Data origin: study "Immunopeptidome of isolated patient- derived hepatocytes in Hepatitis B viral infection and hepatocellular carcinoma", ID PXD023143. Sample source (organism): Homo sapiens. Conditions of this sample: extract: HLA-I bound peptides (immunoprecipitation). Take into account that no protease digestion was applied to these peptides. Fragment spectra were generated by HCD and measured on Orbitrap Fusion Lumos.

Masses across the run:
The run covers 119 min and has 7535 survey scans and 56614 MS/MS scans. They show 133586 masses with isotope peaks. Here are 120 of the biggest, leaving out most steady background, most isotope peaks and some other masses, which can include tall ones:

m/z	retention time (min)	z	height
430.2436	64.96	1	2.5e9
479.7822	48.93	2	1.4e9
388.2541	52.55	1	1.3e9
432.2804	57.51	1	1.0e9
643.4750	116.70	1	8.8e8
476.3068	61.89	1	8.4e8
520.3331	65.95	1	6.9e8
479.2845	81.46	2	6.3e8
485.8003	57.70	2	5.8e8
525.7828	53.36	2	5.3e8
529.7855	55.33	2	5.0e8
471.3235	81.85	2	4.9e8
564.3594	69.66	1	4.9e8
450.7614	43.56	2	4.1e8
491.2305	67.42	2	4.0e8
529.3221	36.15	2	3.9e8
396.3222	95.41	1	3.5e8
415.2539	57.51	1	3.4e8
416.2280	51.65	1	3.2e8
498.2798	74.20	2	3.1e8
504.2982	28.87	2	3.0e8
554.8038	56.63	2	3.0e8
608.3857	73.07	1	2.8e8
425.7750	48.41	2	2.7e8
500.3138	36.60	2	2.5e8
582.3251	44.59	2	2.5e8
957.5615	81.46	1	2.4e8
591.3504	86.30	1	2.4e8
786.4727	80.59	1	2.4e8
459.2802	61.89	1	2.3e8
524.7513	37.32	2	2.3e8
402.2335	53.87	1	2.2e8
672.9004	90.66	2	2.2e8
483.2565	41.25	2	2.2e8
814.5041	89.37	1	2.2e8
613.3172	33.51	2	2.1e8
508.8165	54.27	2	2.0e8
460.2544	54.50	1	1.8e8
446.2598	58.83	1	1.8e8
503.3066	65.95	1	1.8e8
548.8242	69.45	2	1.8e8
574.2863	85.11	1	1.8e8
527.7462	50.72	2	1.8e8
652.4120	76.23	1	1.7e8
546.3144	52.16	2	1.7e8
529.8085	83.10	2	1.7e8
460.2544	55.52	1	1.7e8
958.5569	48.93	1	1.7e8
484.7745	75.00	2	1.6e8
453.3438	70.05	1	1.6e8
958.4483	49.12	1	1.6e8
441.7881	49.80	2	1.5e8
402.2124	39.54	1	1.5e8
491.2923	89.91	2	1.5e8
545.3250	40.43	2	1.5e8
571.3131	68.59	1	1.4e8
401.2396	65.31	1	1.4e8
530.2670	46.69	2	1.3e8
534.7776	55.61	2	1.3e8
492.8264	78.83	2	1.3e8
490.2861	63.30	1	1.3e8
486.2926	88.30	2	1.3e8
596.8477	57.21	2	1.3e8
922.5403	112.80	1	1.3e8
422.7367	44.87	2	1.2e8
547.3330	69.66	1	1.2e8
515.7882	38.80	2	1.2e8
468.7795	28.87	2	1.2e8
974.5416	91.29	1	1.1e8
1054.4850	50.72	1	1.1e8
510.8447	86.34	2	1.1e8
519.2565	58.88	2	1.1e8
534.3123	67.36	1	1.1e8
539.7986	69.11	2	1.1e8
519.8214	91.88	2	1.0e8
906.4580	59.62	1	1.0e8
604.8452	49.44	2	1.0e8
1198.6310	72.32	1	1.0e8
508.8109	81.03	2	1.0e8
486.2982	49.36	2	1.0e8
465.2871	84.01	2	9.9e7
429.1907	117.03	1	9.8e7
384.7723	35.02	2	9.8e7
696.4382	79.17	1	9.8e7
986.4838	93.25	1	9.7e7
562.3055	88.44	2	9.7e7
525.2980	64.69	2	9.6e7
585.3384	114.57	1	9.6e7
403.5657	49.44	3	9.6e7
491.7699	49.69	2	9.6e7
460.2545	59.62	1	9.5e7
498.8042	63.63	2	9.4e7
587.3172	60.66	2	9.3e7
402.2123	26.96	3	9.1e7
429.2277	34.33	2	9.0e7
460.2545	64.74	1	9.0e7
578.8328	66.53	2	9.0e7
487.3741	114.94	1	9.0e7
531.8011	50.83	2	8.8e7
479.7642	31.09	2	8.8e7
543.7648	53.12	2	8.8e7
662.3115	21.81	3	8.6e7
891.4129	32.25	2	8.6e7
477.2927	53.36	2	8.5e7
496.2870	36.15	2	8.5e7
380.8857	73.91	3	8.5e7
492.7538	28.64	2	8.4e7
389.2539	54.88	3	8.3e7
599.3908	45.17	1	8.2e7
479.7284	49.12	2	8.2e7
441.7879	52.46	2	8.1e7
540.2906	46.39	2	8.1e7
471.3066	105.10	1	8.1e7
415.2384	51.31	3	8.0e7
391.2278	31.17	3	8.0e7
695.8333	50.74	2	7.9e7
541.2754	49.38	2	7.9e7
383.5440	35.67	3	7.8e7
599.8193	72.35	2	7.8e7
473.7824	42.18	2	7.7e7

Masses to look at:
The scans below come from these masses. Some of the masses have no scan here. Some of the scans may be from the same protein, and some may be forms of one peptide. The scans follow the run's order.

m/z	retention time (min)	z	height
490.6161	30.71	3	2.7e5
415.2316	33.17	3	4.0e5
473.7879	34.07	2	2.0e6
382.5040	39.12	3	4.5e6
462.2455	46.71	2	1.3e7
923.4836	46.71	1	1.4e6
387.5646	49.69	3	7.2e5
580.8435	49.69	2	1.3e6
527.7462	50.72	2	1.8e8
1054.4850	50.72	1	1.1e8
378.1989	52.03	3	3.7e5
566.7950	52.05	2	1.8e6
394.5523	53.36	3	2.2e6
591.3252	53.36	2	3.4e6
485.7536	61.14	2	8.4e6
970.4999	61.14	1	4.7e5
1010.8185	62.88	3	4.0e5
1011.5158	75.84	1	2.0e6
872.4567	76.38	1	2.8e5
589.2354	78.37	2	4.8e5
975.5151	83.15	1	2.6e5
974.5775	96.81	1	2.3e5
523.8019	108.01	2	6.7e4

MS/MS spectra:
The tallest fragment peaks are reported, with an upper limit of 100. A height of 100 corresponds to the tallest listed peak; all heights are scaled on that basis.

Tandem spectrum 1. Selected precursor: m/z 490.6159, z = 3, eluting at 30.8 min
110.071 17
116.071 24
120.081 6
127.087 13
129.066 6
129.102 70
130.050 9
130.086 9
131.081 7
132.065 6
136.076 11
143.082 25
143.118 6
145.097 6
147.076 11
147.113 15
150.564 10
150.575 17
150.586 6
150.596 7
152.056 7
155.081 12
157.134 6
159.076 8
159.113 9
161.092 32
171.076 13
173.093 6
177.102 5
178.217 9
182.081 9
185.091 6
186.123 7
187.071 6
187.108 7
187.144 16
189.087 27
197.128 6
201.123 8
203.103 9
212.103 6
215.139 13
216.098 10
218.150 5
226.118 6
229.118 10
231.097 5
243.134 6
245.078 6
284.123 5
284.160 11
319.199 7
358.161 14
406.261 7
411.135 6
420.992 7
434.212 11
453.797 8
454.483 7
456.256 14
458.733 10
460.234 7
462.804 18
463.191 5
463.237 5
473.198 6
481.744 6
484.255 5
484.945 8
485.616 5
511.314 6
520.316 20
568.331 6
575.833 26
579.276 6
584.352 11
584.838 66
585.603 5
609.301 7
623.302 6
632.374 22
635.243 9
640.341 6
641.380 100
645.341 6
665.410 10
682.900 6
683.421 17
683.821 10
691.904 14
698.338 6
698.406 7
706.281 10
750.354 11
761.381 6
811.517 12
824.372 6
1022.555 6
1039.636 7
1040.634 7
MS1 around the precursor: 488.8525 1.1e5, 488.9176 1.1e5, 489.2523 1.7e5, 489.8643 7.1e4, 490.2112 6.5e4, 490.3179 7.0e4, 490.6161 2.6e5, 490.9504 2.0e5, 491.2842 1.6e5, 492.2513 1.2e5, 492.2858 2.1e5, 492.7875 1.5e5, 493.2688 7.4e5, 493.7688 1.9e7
Ions assigned: 147.113 is y(1) | 218.150 is y(2) | 319.199 is y(3) | 456.256 is y(4) | 584.352 is y(5) | 683.421 is y(6) | 811.517 is y(7) | 406.261 is y(7)^2 | 462.804 is y(8)^2 | 1039.636 is y(9) | 520.316 is y(9)^2 | 584.838 is y(10)^2 | 641.380 is y(11)^2 | 691.904 is y(12)^2 | 189.087 is b(2) | 129.102 is y(1)-H2O | 130.086 is y(1)-NH3 | 201.123 is y(2)-NH3 | 665.410 is y(6)-H2O | 453.797 is y(8)-H2O^2 | 511.314 is y(9)-H2O^2 | 575.833 is y(10)-H2O^2 | 632.374 is y(11)-H2O^2 | 682.900 is y(12)-H2O^2 | 171.076 is b(2)-H2O | 284.160 is b(3)-H2O | 161.092 is a(2) | 484.945 is parent-NH3^3 | 145.097 is TA-CO internal | 155.081 is TA-H2O internal | 173.093 is TA internal | 187.144 is TI-CO internal | 197.128 is TI-H2O internal | 215.139 is TI internal | 229.118 is DI internal | 243.134 is IE internal | 245.078 is ED internal | 358.161 is IED internal | 110.071 is imm H | 1040.634 is y(9)+i
Candidate: STIEDIKVKHTAK (secure)

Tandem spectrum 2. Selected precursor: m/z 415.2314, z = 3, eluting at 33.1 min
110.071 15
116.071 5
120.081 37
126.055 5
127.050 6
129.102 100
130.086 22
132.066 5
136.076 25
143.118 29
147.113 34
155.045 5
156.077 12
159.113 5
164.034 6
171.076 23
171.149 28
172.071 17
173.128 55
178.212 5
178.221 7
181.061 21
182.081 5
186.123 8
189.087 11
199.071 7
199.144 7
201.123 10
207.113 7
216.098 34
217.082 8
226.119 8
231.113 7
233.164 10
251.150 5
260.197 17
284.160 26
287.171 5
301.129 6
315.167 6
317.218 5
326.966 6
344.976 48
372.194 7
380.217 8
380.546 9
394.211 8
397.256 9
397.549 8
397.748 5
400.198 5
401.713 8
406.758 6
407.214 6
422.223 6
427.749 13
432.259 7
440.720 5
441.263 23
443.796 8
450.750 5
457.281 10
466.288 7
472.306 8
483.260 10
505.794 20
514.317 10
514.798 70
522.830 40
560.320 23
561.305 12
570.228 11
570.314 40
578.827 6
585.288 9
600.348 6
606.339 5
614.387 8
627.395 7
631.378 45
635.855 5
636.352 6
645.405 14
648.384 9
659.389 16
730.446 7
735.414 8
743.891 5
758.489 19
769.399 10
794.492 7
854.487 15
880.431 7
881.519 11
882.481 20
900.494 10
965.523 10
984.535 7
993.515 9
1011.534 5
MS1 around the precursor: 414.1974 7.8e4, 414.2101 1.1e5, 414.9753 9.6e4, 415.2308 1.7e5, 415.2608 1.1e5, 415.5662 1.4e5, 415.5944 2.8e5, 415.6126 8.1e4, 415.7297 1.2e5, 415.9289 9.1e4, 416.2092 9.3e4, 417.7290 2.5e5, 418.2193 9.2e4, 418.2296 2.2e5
Ions assigned: 147.113 is y(1) | 260.197 is y(2) | 794.492 is y(6) | 397.748 is y(6)^2 | 881.519 is y(7) | 441.263 is y(7)^2 | 514.798 is y(8)^2 | 578.827 is y(9)^2 | 216.098 is b(2) | 129.102 is y(1)-H2O | 130.086 is y(1)-NH3 | 432.259 is y(7)-H2O^2 | 505.794 is y(8)-H2O^2 | 570.314 is y(9)-NH3^2 | 199.071 is b(2)-NH3 | 120.081 is imm F | 136.076 is imm Y
Candidate: SQFSSRKYLK (secure)

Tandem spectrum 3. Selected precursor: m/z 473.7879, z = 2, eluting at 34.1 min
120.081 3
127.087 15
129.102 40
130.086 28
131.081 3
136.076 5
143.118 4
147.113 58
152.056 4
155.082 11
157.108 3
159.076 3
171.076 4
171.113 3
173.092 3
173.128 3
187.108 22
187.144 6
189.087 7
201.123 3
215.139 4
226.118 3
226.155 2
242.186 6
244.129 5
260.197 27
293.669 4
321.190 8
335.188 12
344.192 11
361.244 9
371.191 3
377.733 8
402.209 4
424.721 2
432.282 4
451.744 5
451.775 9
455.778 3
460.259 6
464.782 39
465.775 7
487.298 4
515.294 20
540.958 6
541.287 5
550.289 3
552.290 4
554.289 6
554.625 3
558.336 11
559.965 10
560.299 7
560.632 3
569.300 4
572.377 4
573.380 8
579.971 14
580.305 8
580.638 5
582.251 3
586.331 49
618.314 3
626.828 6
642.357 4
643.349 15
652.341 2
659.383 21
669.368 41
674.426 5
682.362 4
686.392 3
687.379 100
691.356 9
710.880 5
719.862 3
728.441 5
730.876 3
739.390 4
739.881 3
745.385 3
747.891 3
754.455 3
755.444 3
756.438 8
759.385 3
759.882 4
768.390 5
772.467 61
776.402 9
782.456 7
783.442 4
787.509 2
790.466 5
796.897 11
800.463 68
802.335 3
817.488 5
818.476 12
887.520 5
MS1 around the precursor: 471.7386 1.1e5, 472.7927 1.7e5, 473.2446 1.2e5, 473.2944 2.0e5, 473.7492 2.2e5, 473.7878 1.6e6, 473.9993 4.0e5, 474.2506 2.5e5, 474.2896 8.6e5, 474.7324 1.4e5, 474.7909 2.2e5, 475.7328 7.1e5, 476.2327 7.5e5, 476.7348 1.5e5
Ions assigned: 147.113 is y(1) | 260.197 is y(2) | 361.244 is y(3) | 432.282 is y(4) | 790.466 is y(8) | 402.209 is b(4) | 515.294 is b(5) | 586.331 is b(6) | 293.669 is b(6)^2 | 687.379 is b(7) | 344.192 is b(7)^2 | 800.463 is b(8) | 129.102 is y(1)-H2O | 130.086 is y(1)-NH3 | 242.186 is y(2)-H2O | 569.300 is b(6)-NH3 | 669.368 is b(7)-H2O | 335.188 is b(7)-H2O^2 | 782.456 is b(8)-H2O | 783.442 is b(8)-NH3 | 487.298 is a(5) | 558.336 is a(6) | 659.383 is a(7) | 772.467 is a(8) | 464.782 is parent-H2O^2 | 143.118 is GL-CO internal | 155.082 is AT-H2O internal | 171.076 is TS-H2O internal | 171.113 is GL internal | 173.092 is AT internal | 187.144 is TL-CO internal | 189.087 is TS internal | 215.139 is TL internal
Candidate: RTSGLATLK (secure)

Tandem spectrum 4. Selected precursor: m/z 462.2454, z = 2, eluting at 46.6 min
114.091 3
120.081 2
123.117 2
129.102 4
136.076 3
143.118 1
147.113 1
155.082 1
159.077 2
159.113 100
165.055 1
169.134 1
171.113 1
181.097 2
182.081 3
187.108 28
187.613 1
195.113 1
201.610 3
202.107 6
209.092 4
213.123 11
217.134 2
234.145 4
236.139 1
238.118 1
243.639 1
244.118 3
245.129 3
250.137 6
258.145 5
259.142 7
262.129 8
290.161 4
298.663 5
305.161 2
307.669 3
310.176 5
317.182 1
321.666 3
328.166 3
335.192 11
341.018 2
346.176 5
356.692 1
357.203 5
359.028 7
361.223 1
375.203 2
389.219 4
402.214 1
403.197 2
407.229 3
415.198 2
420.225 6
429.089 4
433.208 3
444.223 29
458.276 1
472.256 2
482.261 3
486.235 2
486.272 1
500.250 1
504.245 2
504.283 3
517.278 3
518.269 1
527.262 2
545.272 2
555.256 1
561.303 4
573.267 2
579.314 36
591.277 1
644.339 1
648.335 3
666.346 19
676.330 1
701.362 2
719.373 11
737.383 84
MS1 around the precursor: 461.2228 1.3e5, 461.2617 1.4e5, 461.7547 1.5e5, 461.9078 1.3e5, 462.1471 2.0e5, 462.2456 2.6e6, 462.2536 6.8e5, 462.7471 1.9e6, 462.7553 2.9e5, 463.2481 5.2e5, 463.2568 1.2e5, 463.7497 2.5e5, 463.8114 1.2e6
Ions assigned: 147.113 is y(1) | 234.145 is y(2) | 335.192 is y(3) | 482.261 is y(4) | 579.314 is y(5) | 290.161 is y(5)^2 | 666.346 is y(6) | 737.383 is y(7) | 187.108 is b(2) | 258.145 is b(3) | 129.102 is y(1)-H2O | 317.182 is y(3)-H2O | 561.303 is y(5)-H2O | 648.335 is y(6)-H2O | 719.373 is y(7)-H2O | 159.113 is a(2) | 143.118 is VA-CO internal | 159.077 is AS internal | 171.113 is VA internal | 217.134 is PF-CO internal | 245.129 is PF internal | 328.166 is PFT-H2O internal | 346.176 is PFT internal | 403.197 is ASPF internal | 433.208 is SPFT internal | 120.081 is imm F
Candidate: SVASPFTSK (secure)

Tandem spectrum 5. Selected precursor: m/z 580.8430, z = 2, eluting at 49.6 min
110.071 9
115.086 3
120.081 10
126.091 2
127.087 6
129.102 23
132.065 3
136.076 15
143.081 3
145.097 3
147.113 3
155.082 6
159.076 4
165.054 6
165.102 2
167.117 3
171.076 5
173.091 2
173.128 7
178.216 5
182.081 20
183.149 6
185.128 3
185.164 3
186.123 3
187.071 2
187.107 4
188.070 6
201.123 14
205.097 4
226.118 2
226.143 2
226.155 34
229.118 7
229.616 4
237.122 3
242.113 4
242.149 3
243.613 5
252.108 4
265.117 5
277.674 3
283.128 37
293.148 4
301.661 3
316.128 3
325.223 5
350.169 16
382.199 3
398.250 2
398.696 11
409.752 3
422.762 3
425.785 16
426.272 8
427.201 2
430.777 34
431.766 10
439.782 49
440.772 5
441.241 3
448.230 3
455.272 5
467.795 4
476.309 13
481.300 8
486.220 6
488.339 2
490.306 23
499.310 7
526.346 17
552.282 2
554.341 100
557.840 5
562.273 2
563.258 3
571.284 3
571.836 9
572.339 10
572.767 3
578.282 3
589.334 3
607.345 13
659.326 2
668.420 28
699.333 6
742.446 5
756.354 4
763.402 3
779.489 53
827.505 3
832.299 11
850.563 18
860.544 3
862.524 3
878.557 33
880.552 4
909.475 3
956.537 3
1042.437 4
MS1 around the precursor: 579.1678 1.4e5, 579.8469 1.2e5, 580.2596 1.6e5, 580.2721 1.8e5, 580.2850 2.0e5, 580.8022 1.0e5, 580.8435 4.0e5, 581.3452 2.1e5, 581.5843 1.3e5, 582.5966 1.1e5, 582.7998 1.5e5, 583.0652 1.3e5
Ions assigned: 182.081 is y(1) | 283.128 is y(2) | 382.199 is y(3) | 607.345 is y(5) | 398.250 is b(3) | 455.272 is b(4) | 554.341 is b(5) | 277.674 is b(5)^2 | 779.489 is b(7) | 878.557 is b(8) | 439.782 is b(8)^2 | 490.306 is b(9)^2 | 265.117 is y(2)-H2O | 589.334 is y(5)-H2O | 860.544 is b(8)-H2O | 430.777 is b(8)-H2O^2 | 481.300 is b(9)-H2O^2 | 526.346 is a(5) | 850.563 is a(8) | 571.836 is parent-H2O^2 | 173.128 is VT-CO internal | 201.123 is VT internal | 226.155 is PK internal | 242.149 is IQ internal | 325.223 is VPK internal | 426.272 is PKVT internal | 136.076 is imm Y | 572.339 is parent-H2O^2+i
Candidate: RIQGVPKVTY (secure)

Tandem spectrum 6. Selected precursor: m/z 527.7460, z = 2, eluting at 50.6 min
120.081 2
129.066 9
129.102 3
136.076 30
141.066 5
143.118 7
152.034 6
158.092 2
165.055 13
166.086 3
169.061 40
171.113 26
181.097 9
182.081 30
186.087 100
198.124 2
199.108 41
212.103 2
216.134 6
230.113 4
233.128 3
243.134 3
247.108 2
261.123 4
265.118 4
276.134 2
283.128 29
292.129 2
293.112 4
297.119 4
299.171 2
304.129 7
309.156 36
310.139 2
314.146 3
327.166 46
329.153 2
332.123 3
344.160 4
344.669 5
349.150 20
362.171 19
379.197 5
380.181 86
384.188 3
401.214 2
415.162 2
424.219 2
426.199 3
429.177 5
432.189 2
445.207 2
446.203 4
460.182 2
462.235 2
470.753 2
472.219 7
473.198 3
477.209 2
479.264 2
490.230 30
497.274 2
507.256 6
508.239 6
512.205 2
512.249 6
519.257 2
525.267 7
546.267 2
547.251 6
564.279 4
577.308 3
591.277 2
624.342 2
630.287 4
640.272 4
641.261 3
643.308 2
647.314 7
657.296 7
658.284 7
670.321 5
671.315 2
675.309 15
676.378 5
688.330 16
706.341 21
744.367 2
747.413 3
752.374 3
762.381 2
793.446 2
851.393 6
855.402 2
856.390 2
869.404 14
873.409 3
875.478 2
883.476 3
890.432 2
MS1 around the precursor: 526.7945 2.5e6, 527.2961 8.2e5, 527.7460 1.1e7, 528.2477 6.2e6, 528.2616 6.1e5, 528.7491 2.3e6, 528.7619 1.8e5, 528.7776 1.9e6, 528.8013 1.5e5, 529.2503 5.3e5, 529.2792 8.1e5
Ions assigned: 182.081 is y(1) | 283.128 is y(2) | 380.181 is y(3) | 508.239 is y(4) | 706.341 is y(6) | 869.404 is y(7) | 186.087 is b(2) | 349.150 is b(3) | 446.203 is b(4) | 547.251 is b(5) | 675.309 is b(6) | 873.409 is b(8) | 265.118 is y(2)-H2O | 362.171 is y(3)-H2O | 490.230 is y(4)-H2O | 591.277 is y(5)-H2O | 688.330 is y(6)-H2O | 851.393 is y(7)-H2O | 169.061 is b(2)-NH3 | 332.123 is b(3)-NH3 | 429.177 is b(4)-NH3 | 657.296 is b(6)-H2O | 658.284 is b(6)-NH3 | 855.402 is b(8)-H2O | 856.390 is b(8)-NH3 | 158.092 is a(2) | 519.257 is a(5) | 647.314 is a(6) | 171.113 is PT-CO internal | 181.097 is PT-H2O internal | 199.108 is PT internal | 212.103 is TQ-H2O internal | 230.113 is TQ internal | 233.128 is YP-CO internal | 261.123 is YP internal | 292.129 is QY internal | 309.156 is PTQ-H2O internal | 327.166 is PTQ internal | 424.219 is PTQP internal | 525.267 is PTQPT internal | 136.076 is imm Y
Candidate: GQYPTQPTY (secure)

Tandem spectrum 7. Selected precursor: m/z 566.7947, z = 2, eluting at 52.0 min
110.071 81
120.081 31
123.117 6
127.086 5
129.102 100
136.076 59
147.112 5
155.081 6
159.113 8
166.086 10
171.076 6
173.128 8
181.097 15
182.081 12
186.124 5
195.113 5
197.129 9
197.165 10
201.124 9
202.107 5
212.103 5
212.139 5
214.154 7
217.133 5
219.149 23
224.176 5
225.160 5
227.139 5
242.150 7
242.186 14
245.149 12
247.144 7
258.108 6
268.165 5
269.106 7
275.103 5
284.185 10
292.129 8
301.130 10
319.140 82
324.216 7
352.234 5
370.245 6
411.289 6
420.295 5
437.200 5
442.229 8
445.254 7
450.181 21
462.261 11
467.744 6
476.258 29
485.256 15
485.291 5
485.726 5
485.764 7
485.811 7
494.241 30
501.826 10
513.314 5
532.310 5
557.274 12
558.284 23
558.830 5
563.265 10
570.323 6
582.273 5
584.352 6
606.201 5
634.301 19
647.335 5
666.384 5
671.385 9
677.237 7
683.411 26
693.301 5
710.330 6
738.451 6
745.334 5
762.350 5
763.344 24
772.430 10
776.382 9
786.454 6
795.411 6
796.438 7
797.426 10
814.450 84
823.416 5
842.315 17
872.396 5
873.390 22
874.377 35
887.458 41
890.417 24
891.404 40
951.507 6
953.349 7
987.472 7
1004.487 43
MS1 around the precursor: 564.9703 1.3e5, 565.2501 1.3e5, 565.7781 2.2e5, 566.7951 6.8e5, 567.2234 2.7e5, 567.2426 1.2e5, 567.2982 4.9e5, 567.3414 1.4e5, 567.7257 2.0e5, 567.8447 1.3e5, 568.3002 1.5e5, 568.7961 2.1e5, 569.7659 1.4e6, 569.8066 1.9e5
Ions assigned: 182.081 is y(1) | 319.140 is y(2) | 450.181 is y(3) | 563.265 is y(4) | 634.301 is y(5) | 763.344 is y(6) | 891.404 is y(7) | 1004.487 is y(8) | 242.186 is b(2) | 370.245 is b(3) | 570.323 is b(5) | 683.411 is b(6) | 814.450 is b(7) | 951.507 is b(8) | 476.258 is b(8)^2 | 301.130 is y(2)-H2O | 745.334 is y(6)-H2O | 873.390 is y(7)-H2O | 874.377 is y(7)-NH3 | 437.200 is y(7)-H2O^2 | 224.176 is b(2)-H2O | 225.160 is b(2)-NH3 | 352.234 is b(3)-H2O | 666.384 is b(6)-NH3 | 796.438 is b(7)-H2O | 797.426 is b(7)-NH3 | 467.744 is b(8)-NH3^2 | 786.454 is a(7) | 558.284 is parent-NH3^2 | 214.154 is LQ-CO internal | 242.150 is LQ internal | 258.108 is QE internal | 269.106 is MH internal | 442.229 is LQEA internal | 110.071 is imm H | 136.076 is imm Y
Candidate: KLQEALMHY (secure)

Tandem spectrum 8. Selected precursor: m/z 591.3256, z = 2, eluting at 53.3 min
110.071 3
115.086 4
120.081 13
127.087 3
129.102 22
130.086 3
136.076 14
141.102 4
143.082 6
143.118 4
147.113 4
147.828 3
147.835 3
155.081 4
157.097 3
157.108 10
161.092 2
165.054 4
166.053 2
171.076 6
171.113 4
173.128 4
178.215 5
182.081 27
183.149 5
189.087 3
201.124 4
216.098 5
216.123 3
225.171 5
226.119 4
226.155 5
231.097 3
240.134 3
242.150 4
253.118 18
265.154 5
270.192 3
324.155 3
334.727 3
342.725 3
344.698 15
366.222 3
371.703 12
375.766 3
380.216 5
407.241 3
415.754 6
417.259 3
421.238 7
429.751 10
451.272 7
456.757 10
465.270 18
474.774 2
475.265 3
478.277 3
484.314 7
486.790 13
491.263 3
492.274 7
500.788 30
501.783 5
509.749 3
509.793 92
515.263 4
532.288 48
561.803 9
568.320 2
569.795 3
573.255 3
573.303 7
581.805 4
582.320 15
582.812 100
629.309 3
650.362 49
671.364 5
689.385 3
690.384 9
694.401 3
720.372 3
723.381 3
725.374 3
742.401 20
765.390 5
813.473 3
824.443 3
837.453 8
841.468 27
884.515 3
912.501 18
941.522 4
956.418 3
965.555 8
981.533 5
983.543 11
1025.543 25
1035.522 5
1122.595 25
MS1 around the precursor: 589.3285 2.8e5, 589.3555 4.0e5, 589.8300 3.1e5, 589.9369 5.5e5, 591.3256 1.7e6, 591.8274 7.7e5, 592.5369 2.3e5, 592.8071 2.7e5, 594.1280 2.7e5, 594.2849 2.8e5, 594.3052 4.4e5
Ions assigned: 182.081 is y(1) | 253.118 is y(2) | 324.155 is y(3) | 650.362 is y(6) | 765.390 is y(7) | 1025.543 is y(9) | 270.192 is b(2) | 417.259 is b(3) | 532.288 is b(4) | 344.698 is b(5)^2 | 380.216 is b(6)^2 | 429.751 is b(7)^2 | 465.270 is b(8)^2 | 500.788 is b(9)^2 | 515.263 is b(4)-NH3 | 671.364 is b(5)-NH3 | 742.401 is b(6)-NH3 | 371.703 is b(6)-NH3^2 | 841.468 is b(7)-NH3 | 421.238 is b(7)-NH3^2 | 912.501 is b(8)-NH3 | 456.757 is b(8)-NH3^2 | 983.543 is b(9)-NH3 | 492.274 is b(9)-NH3^2 | 582.320 is parent-H2O^2 | 582.812 is parent-NH3^2 | 115.086 is AA-CO internal | 143.082 is AA internal | 143.118 is AV-CO internal | 171.113 is AV internal | 242.150 is AVA internal | 120.081 is imm F | 136.076 is imm Y
Candidate: RIFDRAVAAY (secure)

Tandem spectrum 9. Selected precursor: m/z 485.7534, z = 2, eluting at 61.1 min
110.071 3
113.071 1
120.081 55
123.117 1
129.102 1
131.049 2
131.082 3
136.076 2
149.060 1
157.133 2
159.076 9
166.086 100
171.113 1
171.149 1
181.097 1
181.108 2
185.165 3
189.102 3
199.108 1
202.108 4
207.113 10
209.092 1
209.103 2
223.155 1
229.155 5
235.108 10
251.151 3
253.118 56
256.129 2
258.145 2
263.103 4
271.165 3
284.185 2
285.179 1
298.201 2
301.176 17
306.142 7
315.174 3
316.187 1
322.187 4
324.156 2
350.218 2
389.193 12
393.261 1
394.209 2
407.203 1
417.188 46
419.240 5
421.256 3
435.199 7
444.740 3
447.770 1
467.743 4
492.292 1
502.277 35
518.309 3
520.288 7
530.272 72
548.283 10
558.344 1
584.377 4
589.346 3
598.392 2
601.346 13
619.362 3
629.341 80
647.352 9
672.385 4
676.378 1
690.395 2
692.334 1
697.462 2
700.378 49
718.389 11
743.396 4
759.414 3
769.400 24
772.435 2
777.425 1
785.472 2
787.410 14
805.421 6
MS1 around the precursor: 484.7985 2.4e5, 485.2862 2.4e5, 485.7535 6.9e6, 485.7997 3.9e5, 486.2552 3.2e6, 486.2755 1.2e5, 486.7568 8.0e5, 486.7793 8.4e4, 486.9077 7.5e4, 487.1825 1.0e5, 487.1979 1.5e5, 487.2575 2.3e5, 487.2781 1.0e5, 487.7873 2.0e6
Ions assigned: 166.086 is y(1) | 253.118 is y(2) | 324.156 is y(3) | 435.199 is b(4) | 548.283 is b(5) | 647.352 is b(6) | 718.389 is b(7) | 805.421 is b(8) | 235.108 is y(2)-H2O | 306.142 is y(3)-H2O | 209.092 is b(2)-H2O | 417.188 is b(4)-H2O | 530.272 is b(5)-H2O | 629.341 is b(6)-H2O | 315.174 is b(6)-H2O^2 | 700.378 is b(7)-H2O | 787.410 is b(8)-H2O | 394.209 is b(8)-H2O^2 | 199.108 is a(2) | 407.203 is a(4) | 520.288 is a(5) | 690.395 is a(7) | 777.425 is a(8) | 131.082 is AS-CO internal | 159.076 is AS internal | 171.113 is VA internal | 181.108 is AH-CO internal | 209.103 is AH internal | 223.155 is HI-CO internal | 251.151 is HI internal | 258.145 is VAS internal | 322.187 is AHI internal | 350.218 is HIV internal | 419.240 is PAHI internal | 421.256 is AHIV internal | 518.309 is PAHIV internal | 589.346 is PAHIVA internal | 110.071 is imm H | 120.081 is imm F
Candidate: EPAHIVASF (secure)

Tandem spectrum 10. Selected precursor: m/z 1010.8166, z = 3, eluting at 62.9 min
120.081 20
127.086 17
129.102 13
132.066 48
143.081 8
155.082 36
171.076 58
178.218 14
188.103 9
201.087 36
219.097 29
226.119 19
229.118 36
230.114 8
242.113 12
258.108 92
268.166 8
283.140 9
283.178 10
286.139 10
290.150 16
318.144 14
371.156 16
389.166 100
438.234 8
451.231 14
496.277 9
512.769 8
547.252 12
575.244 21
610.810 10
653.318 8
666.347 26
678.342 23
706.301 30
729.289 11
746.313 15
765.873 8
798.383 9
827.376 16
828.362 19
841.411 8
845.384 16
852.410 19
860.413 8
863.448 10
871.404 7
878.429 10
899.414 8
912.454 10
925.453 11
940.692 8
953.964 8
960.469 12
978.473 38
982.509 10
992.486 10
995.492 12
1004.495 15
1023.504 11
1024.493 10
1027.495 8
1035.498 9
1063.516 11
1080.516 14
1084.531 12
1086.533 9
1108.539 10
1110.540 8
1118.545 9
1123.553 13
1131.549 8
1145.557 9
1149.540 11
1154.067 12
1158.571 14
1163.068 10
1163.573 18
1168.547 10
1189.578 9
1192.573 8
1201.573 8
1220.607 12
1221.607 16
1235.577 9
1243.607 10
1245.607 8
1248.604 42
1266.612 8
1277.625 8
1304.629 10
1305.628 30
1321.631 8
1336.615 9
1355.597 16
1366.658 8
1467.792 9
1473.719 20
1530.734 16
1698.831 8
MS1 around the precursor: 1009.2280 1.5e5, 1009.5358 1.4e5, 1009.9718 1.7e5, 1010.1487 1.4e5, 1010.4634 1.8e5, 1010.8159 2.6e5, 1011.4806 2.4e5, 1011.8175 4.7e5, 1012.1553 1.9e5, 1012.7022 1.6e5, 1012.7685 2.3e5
Ions assigned: none
Candidate: no peptide assigned

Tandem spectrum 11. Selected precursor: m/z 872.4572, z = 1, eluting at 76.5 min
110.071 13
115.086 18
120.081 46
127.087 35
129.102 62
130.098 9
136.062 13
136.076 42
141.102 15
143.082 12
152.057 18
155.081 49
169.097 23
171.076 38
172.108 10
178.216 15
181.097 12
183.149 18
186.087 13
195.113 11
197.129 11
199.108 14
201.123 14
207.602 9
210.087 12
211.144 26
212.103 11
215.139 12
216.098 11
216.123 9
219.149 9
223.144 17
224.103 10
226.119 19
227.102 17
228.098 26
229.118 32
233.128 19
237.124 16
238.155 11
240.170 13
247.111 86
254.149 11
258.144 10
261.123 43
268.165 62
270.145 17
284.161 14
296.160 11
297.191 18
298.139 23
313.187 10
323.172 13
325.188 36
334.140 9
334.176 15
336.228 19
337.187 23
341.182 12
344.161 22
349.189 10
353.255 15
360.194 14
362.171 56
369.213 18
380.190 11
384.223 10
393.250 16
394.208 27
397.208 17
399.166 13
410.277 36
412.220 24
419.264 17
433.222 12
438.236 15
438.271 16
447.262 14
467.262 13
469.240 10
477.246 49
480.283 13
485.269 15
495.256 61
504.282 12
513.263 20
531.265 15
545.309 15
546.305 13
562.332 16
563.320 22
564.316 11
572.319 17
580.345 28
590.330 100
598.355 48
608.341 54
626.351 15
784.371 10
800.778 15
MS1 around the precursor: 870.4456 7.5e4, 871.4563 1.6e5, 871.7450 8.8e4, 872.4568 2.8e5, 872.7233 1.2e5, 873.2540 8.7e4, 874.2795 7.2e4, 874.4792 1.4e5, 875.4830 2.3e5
Ions assigned: 247.111 is y(2) | 360.194 is y(3) | 155.081 is b(2) | 268.165 is b(3) | 325.188 is b(4) | 412.220 is b(5) | 513.263 is b(6) | 626.351 is b(7) | 394.208 is b(5)-H2O | 495.256 is b(6)-H2O | 608.341 is b(7)-H2O | 127.087 is a(2) | 240.170 is a(3) | 297.191 is a(4) | 384.223 is a(5) | 485.269 is a(6) | 598.355 is a(7) | 258.144 is LGS internal
Candidate: GPLGSTIPM (secure)

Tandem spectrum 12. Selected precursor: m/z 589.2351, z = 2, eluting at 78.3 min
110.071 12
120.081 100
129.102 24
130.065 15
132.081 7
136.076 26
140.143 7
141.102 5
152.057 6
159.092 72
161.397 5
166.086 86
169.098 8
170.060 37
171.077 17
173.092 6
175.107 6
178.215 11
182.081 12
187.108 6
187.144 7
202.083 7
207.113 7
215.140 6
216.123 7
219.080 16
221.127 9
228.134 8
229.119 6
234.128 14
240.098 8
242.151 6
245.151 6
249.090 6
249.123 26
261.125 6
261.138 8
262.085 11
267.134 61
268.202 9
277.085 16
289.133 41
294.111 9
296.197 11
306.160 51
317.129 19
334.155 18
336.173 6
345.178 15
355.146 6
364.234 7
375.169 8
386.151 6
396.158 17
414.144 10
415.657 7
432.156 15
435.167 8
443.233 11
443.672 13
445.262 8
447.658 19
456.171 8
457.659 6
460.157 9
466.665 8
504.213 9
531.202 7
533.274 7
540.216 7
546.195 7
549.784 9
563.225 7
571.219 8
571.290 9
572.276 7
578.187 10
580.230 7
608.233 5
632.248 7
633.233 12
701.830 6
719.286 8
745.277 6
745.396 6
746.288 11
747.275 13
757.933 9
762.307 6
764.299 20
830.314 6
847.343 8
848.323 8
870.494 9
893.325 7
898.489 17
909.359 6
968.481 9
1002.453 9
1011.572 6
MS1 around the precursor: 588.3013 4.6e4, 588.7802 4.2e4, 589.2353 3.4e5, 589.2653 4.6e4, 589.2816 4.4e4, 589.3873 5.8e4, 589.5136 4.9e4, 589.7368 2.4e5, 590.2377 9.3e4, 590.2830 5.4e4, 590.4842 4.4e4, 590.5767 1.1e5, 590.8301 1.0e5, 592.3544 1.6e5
Ions assigned: 166.086 is y(1) | 267.134 is y(2) | 334.155 is b(2) | 563.225 is b(4) | 764.299 is b(6) | 249.123 is y(2)-H2O | 396.158 is y(3)-H2O | 546.195 is b(4)-NH3 | 632.248 is b(5)-H2O | 633.233 is b(5)-NH3 | 746.288 is b(6)-H2O | 747.275 is b(6)-NH3 | 893.325 is b(7)-H2O | 306.160 is a(2) | 580.230 is parent-H2O^2 | 120.081 is imm F | 159.092 is imm W
Candidate: WFDNSNM[+15.9949]TF (secure)

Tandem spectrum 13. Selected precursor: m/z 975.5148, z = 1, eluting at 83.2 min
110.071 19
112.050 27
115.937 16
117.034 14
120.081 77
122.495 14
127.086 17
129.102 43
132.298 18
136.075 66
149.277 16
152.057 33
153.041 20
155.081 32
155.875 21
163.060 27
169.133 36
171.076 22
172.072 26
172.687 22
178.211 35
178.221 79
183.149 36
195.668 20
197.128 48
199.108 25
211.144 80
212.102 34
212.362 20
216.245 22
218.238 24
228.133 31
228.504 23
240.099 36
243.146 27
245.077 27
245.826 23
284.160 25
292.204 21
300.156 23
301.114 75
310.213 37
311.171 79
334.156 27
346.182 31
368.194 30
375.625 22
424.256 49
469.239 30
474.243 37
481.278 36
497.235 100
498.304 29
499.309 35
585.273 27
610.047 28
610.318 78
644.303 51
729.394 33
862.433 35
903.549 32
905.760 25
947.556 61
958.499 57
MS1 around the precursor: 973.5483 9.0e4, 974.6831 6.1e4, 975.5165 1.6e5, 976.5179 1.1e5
Ions assigned: 862.433 is y(8) | 211.144 is b(2) | 310.213 is b(3) | 424.256 is b(4) | 481.278 is b(5) | 610.318 is b(6) | 183.149 is a(2) | 958.499 is parent-NH3 | 301.114 is NGE internal | 311.171 is PVN internal | 368.194 is PVNG internal | 497.235 is PVNGE internal | 644.303 is PVNGEF internal | 120.081 is imm F
Candidate: LPVNGEFSL (secure)

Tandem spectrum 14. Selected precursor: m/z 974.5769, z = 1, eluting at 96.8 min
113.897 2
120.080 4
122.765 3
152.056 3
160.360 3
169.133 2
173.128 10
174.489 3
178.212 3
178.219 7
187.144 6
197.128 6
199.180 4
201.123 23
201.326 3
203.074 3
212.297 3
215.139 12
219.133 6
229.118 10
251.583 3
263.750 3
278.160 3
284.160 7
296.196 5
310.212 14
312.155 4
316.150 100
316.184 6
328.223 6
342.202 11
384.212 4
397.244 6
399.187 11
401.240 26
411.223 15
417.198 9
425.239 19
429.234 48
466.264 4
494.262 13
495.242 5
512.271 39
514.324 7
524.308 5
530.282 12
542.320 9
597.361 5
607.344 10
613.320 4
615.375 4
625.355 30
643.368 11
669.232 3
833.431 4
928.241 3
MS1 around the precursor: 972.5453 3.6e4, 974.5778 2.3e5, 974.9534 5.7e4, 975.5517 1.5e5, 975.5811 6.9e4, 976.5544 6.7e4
Ions assigned: 219.133 is y(2) | 201.123 is b(2) | 316.150 is b(3) | 429.234 is b(4) | 542.320 is b(5) | 643.368 is b(6) | 411.223 is b(4)-H2O | 524.308 is b(5)-H2O | 625.355 is b(6)-H2O | 173.128 is a(2) | 401.240 is a(4) | 514.324 is a(5) | 615.375 is a(6) | 187.144 is IT-CO internal | 197.128 is IT-H2O internal | 215.139 is IT internal | 229.118 is LD internal | 310.212 is IIT-H2O internal | 316.184 is TIT internal | 328.223 is IIT internal | 342.202 is LDI internal
Candidate: SLDIITITV (secure)

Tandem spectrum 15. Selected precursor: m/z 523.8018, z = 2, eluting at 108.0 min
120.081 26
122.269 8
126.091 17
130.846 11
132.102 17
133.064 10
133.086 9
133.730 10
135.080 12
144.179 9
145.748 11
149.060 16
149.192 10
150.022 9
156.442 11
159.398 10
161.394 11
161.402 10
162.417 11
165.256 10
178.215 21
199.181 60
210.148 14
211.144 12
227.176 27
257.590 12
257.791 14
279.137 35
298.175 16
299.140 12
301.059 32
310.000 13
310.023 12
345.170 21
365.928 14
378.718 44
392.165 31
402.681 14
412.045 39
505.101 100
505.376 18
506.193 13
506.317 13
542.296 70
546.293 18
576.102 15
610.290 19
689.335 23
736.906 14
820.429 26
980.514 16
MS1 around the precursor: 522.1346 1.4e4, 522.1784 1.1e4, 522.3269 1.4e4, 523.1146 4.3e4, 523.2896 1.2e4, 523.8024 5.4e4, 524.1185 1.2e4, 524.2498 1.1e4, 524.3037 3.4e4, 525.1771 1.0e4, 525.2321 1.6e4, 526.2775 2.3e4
Ions assigned: 132.102 is y(1) | 279.137 is y(2) | 610.290 is y(5) | 820.429 is y(7) | 227.176 is b(2) | 546.293 is y(5)-CH4SO | 199.181 is a(2) | 298.175 is PIS internal | 392.165 is PFM[+15.9949] internal | 542.296 is PISPF internal | 689.335 is PISPFM[+15.9949] internal | 120.081 is imm F
Candidate: LLPISPFM[+15.9949]L (favoured)

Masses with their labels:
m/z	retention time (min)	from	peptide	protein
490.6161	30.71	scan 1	STIEDIKVKHTAK	MX2
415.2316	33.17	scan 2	SQFSSRKYLK	MX2
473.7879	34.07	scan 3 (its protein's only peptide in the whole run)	RTSGLATLK	BTBD7 (rests on one peptide)
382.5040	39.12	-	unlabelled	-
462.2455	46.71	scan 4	SVASPFTSK	ATP13A3 (or a close relative)
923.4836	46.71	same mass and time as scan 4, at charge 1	SVASPFTSK	ATP13A3 (or a close relative)
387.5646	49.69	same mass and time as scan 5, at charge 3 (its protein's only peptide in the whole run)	RIQGVPKVTY	METTL16 (rests on one peptide)
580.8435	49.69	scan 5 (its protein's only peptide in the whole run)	RIQGVPKVTY	METTL16 (rests on one peptide)
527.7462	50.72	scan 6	GQYPTQPTY	DAZAP2
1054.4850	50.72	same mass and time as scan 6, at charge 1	GQYPTQPTY	DAZAP2
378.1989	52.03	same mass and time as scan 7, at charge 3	KLQEALMHY	OGT
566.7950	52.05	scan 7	KLQEALMHY	OGT
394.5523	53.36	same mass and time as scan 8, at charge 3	RIFDRAVAAY	OGT
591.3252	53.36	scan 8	RIFDRAVAAY	OGT
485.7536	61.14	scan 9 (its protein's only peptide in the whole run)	EPAHIVASF	STRN4 (rests on one peptide)
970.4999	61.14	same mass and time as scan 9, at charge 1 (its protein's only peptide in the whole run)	EPAHIVASF	STRN4 (rests on one peptide)
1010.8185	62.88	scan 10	unlabelled	-
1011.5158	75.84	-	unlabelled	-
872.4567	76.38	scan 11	GPLGSTIPM	DAZAP2
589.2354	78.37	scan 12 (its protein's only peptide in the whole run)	WFDNSNM[+15.9949]TF	CD302 (rests on one peptide)
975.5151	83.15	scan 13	LPVNGEFSL	APP
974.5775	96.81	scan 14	SLDIITITV	ATP13A3
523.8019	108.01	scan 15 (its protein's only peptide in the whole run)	LLPISPFM[+15.9949]L (uncertain)	MT-ND2, if the peptide is right (rests on one peptide)

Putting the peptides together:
- Scans 1 and 2: 2 peptides of Interferon-induced GTP-binding protein Mx2 (MX2, P20592). These scans cover residues 14-23 and 551-563 of its 715 residues.
- Scans 4 and 14: 2 peptides of Polyamine-transporting ATPase 13A3 (ATP13A3, Q9H7F0). These scans cover residues 446-454 and 906-914 of its 1226 residues. 1 of the peptides could also come from a close relative.
- Scans 6 and 11: 2 peptides of DAZ-associated protein 2 (DAZAP2, Q15038). These scans cover residues 5-13 and 81-89 of its 168 residues.
- Scans 7 and 8: 2 peptides of UDP-N-acetylglucosamine--peptide N-acetylglucosaminyltransferase 110 kDa subunit (OGT, O15294). These scans cover residues 239-248 and 376-384 of its 1046 residues.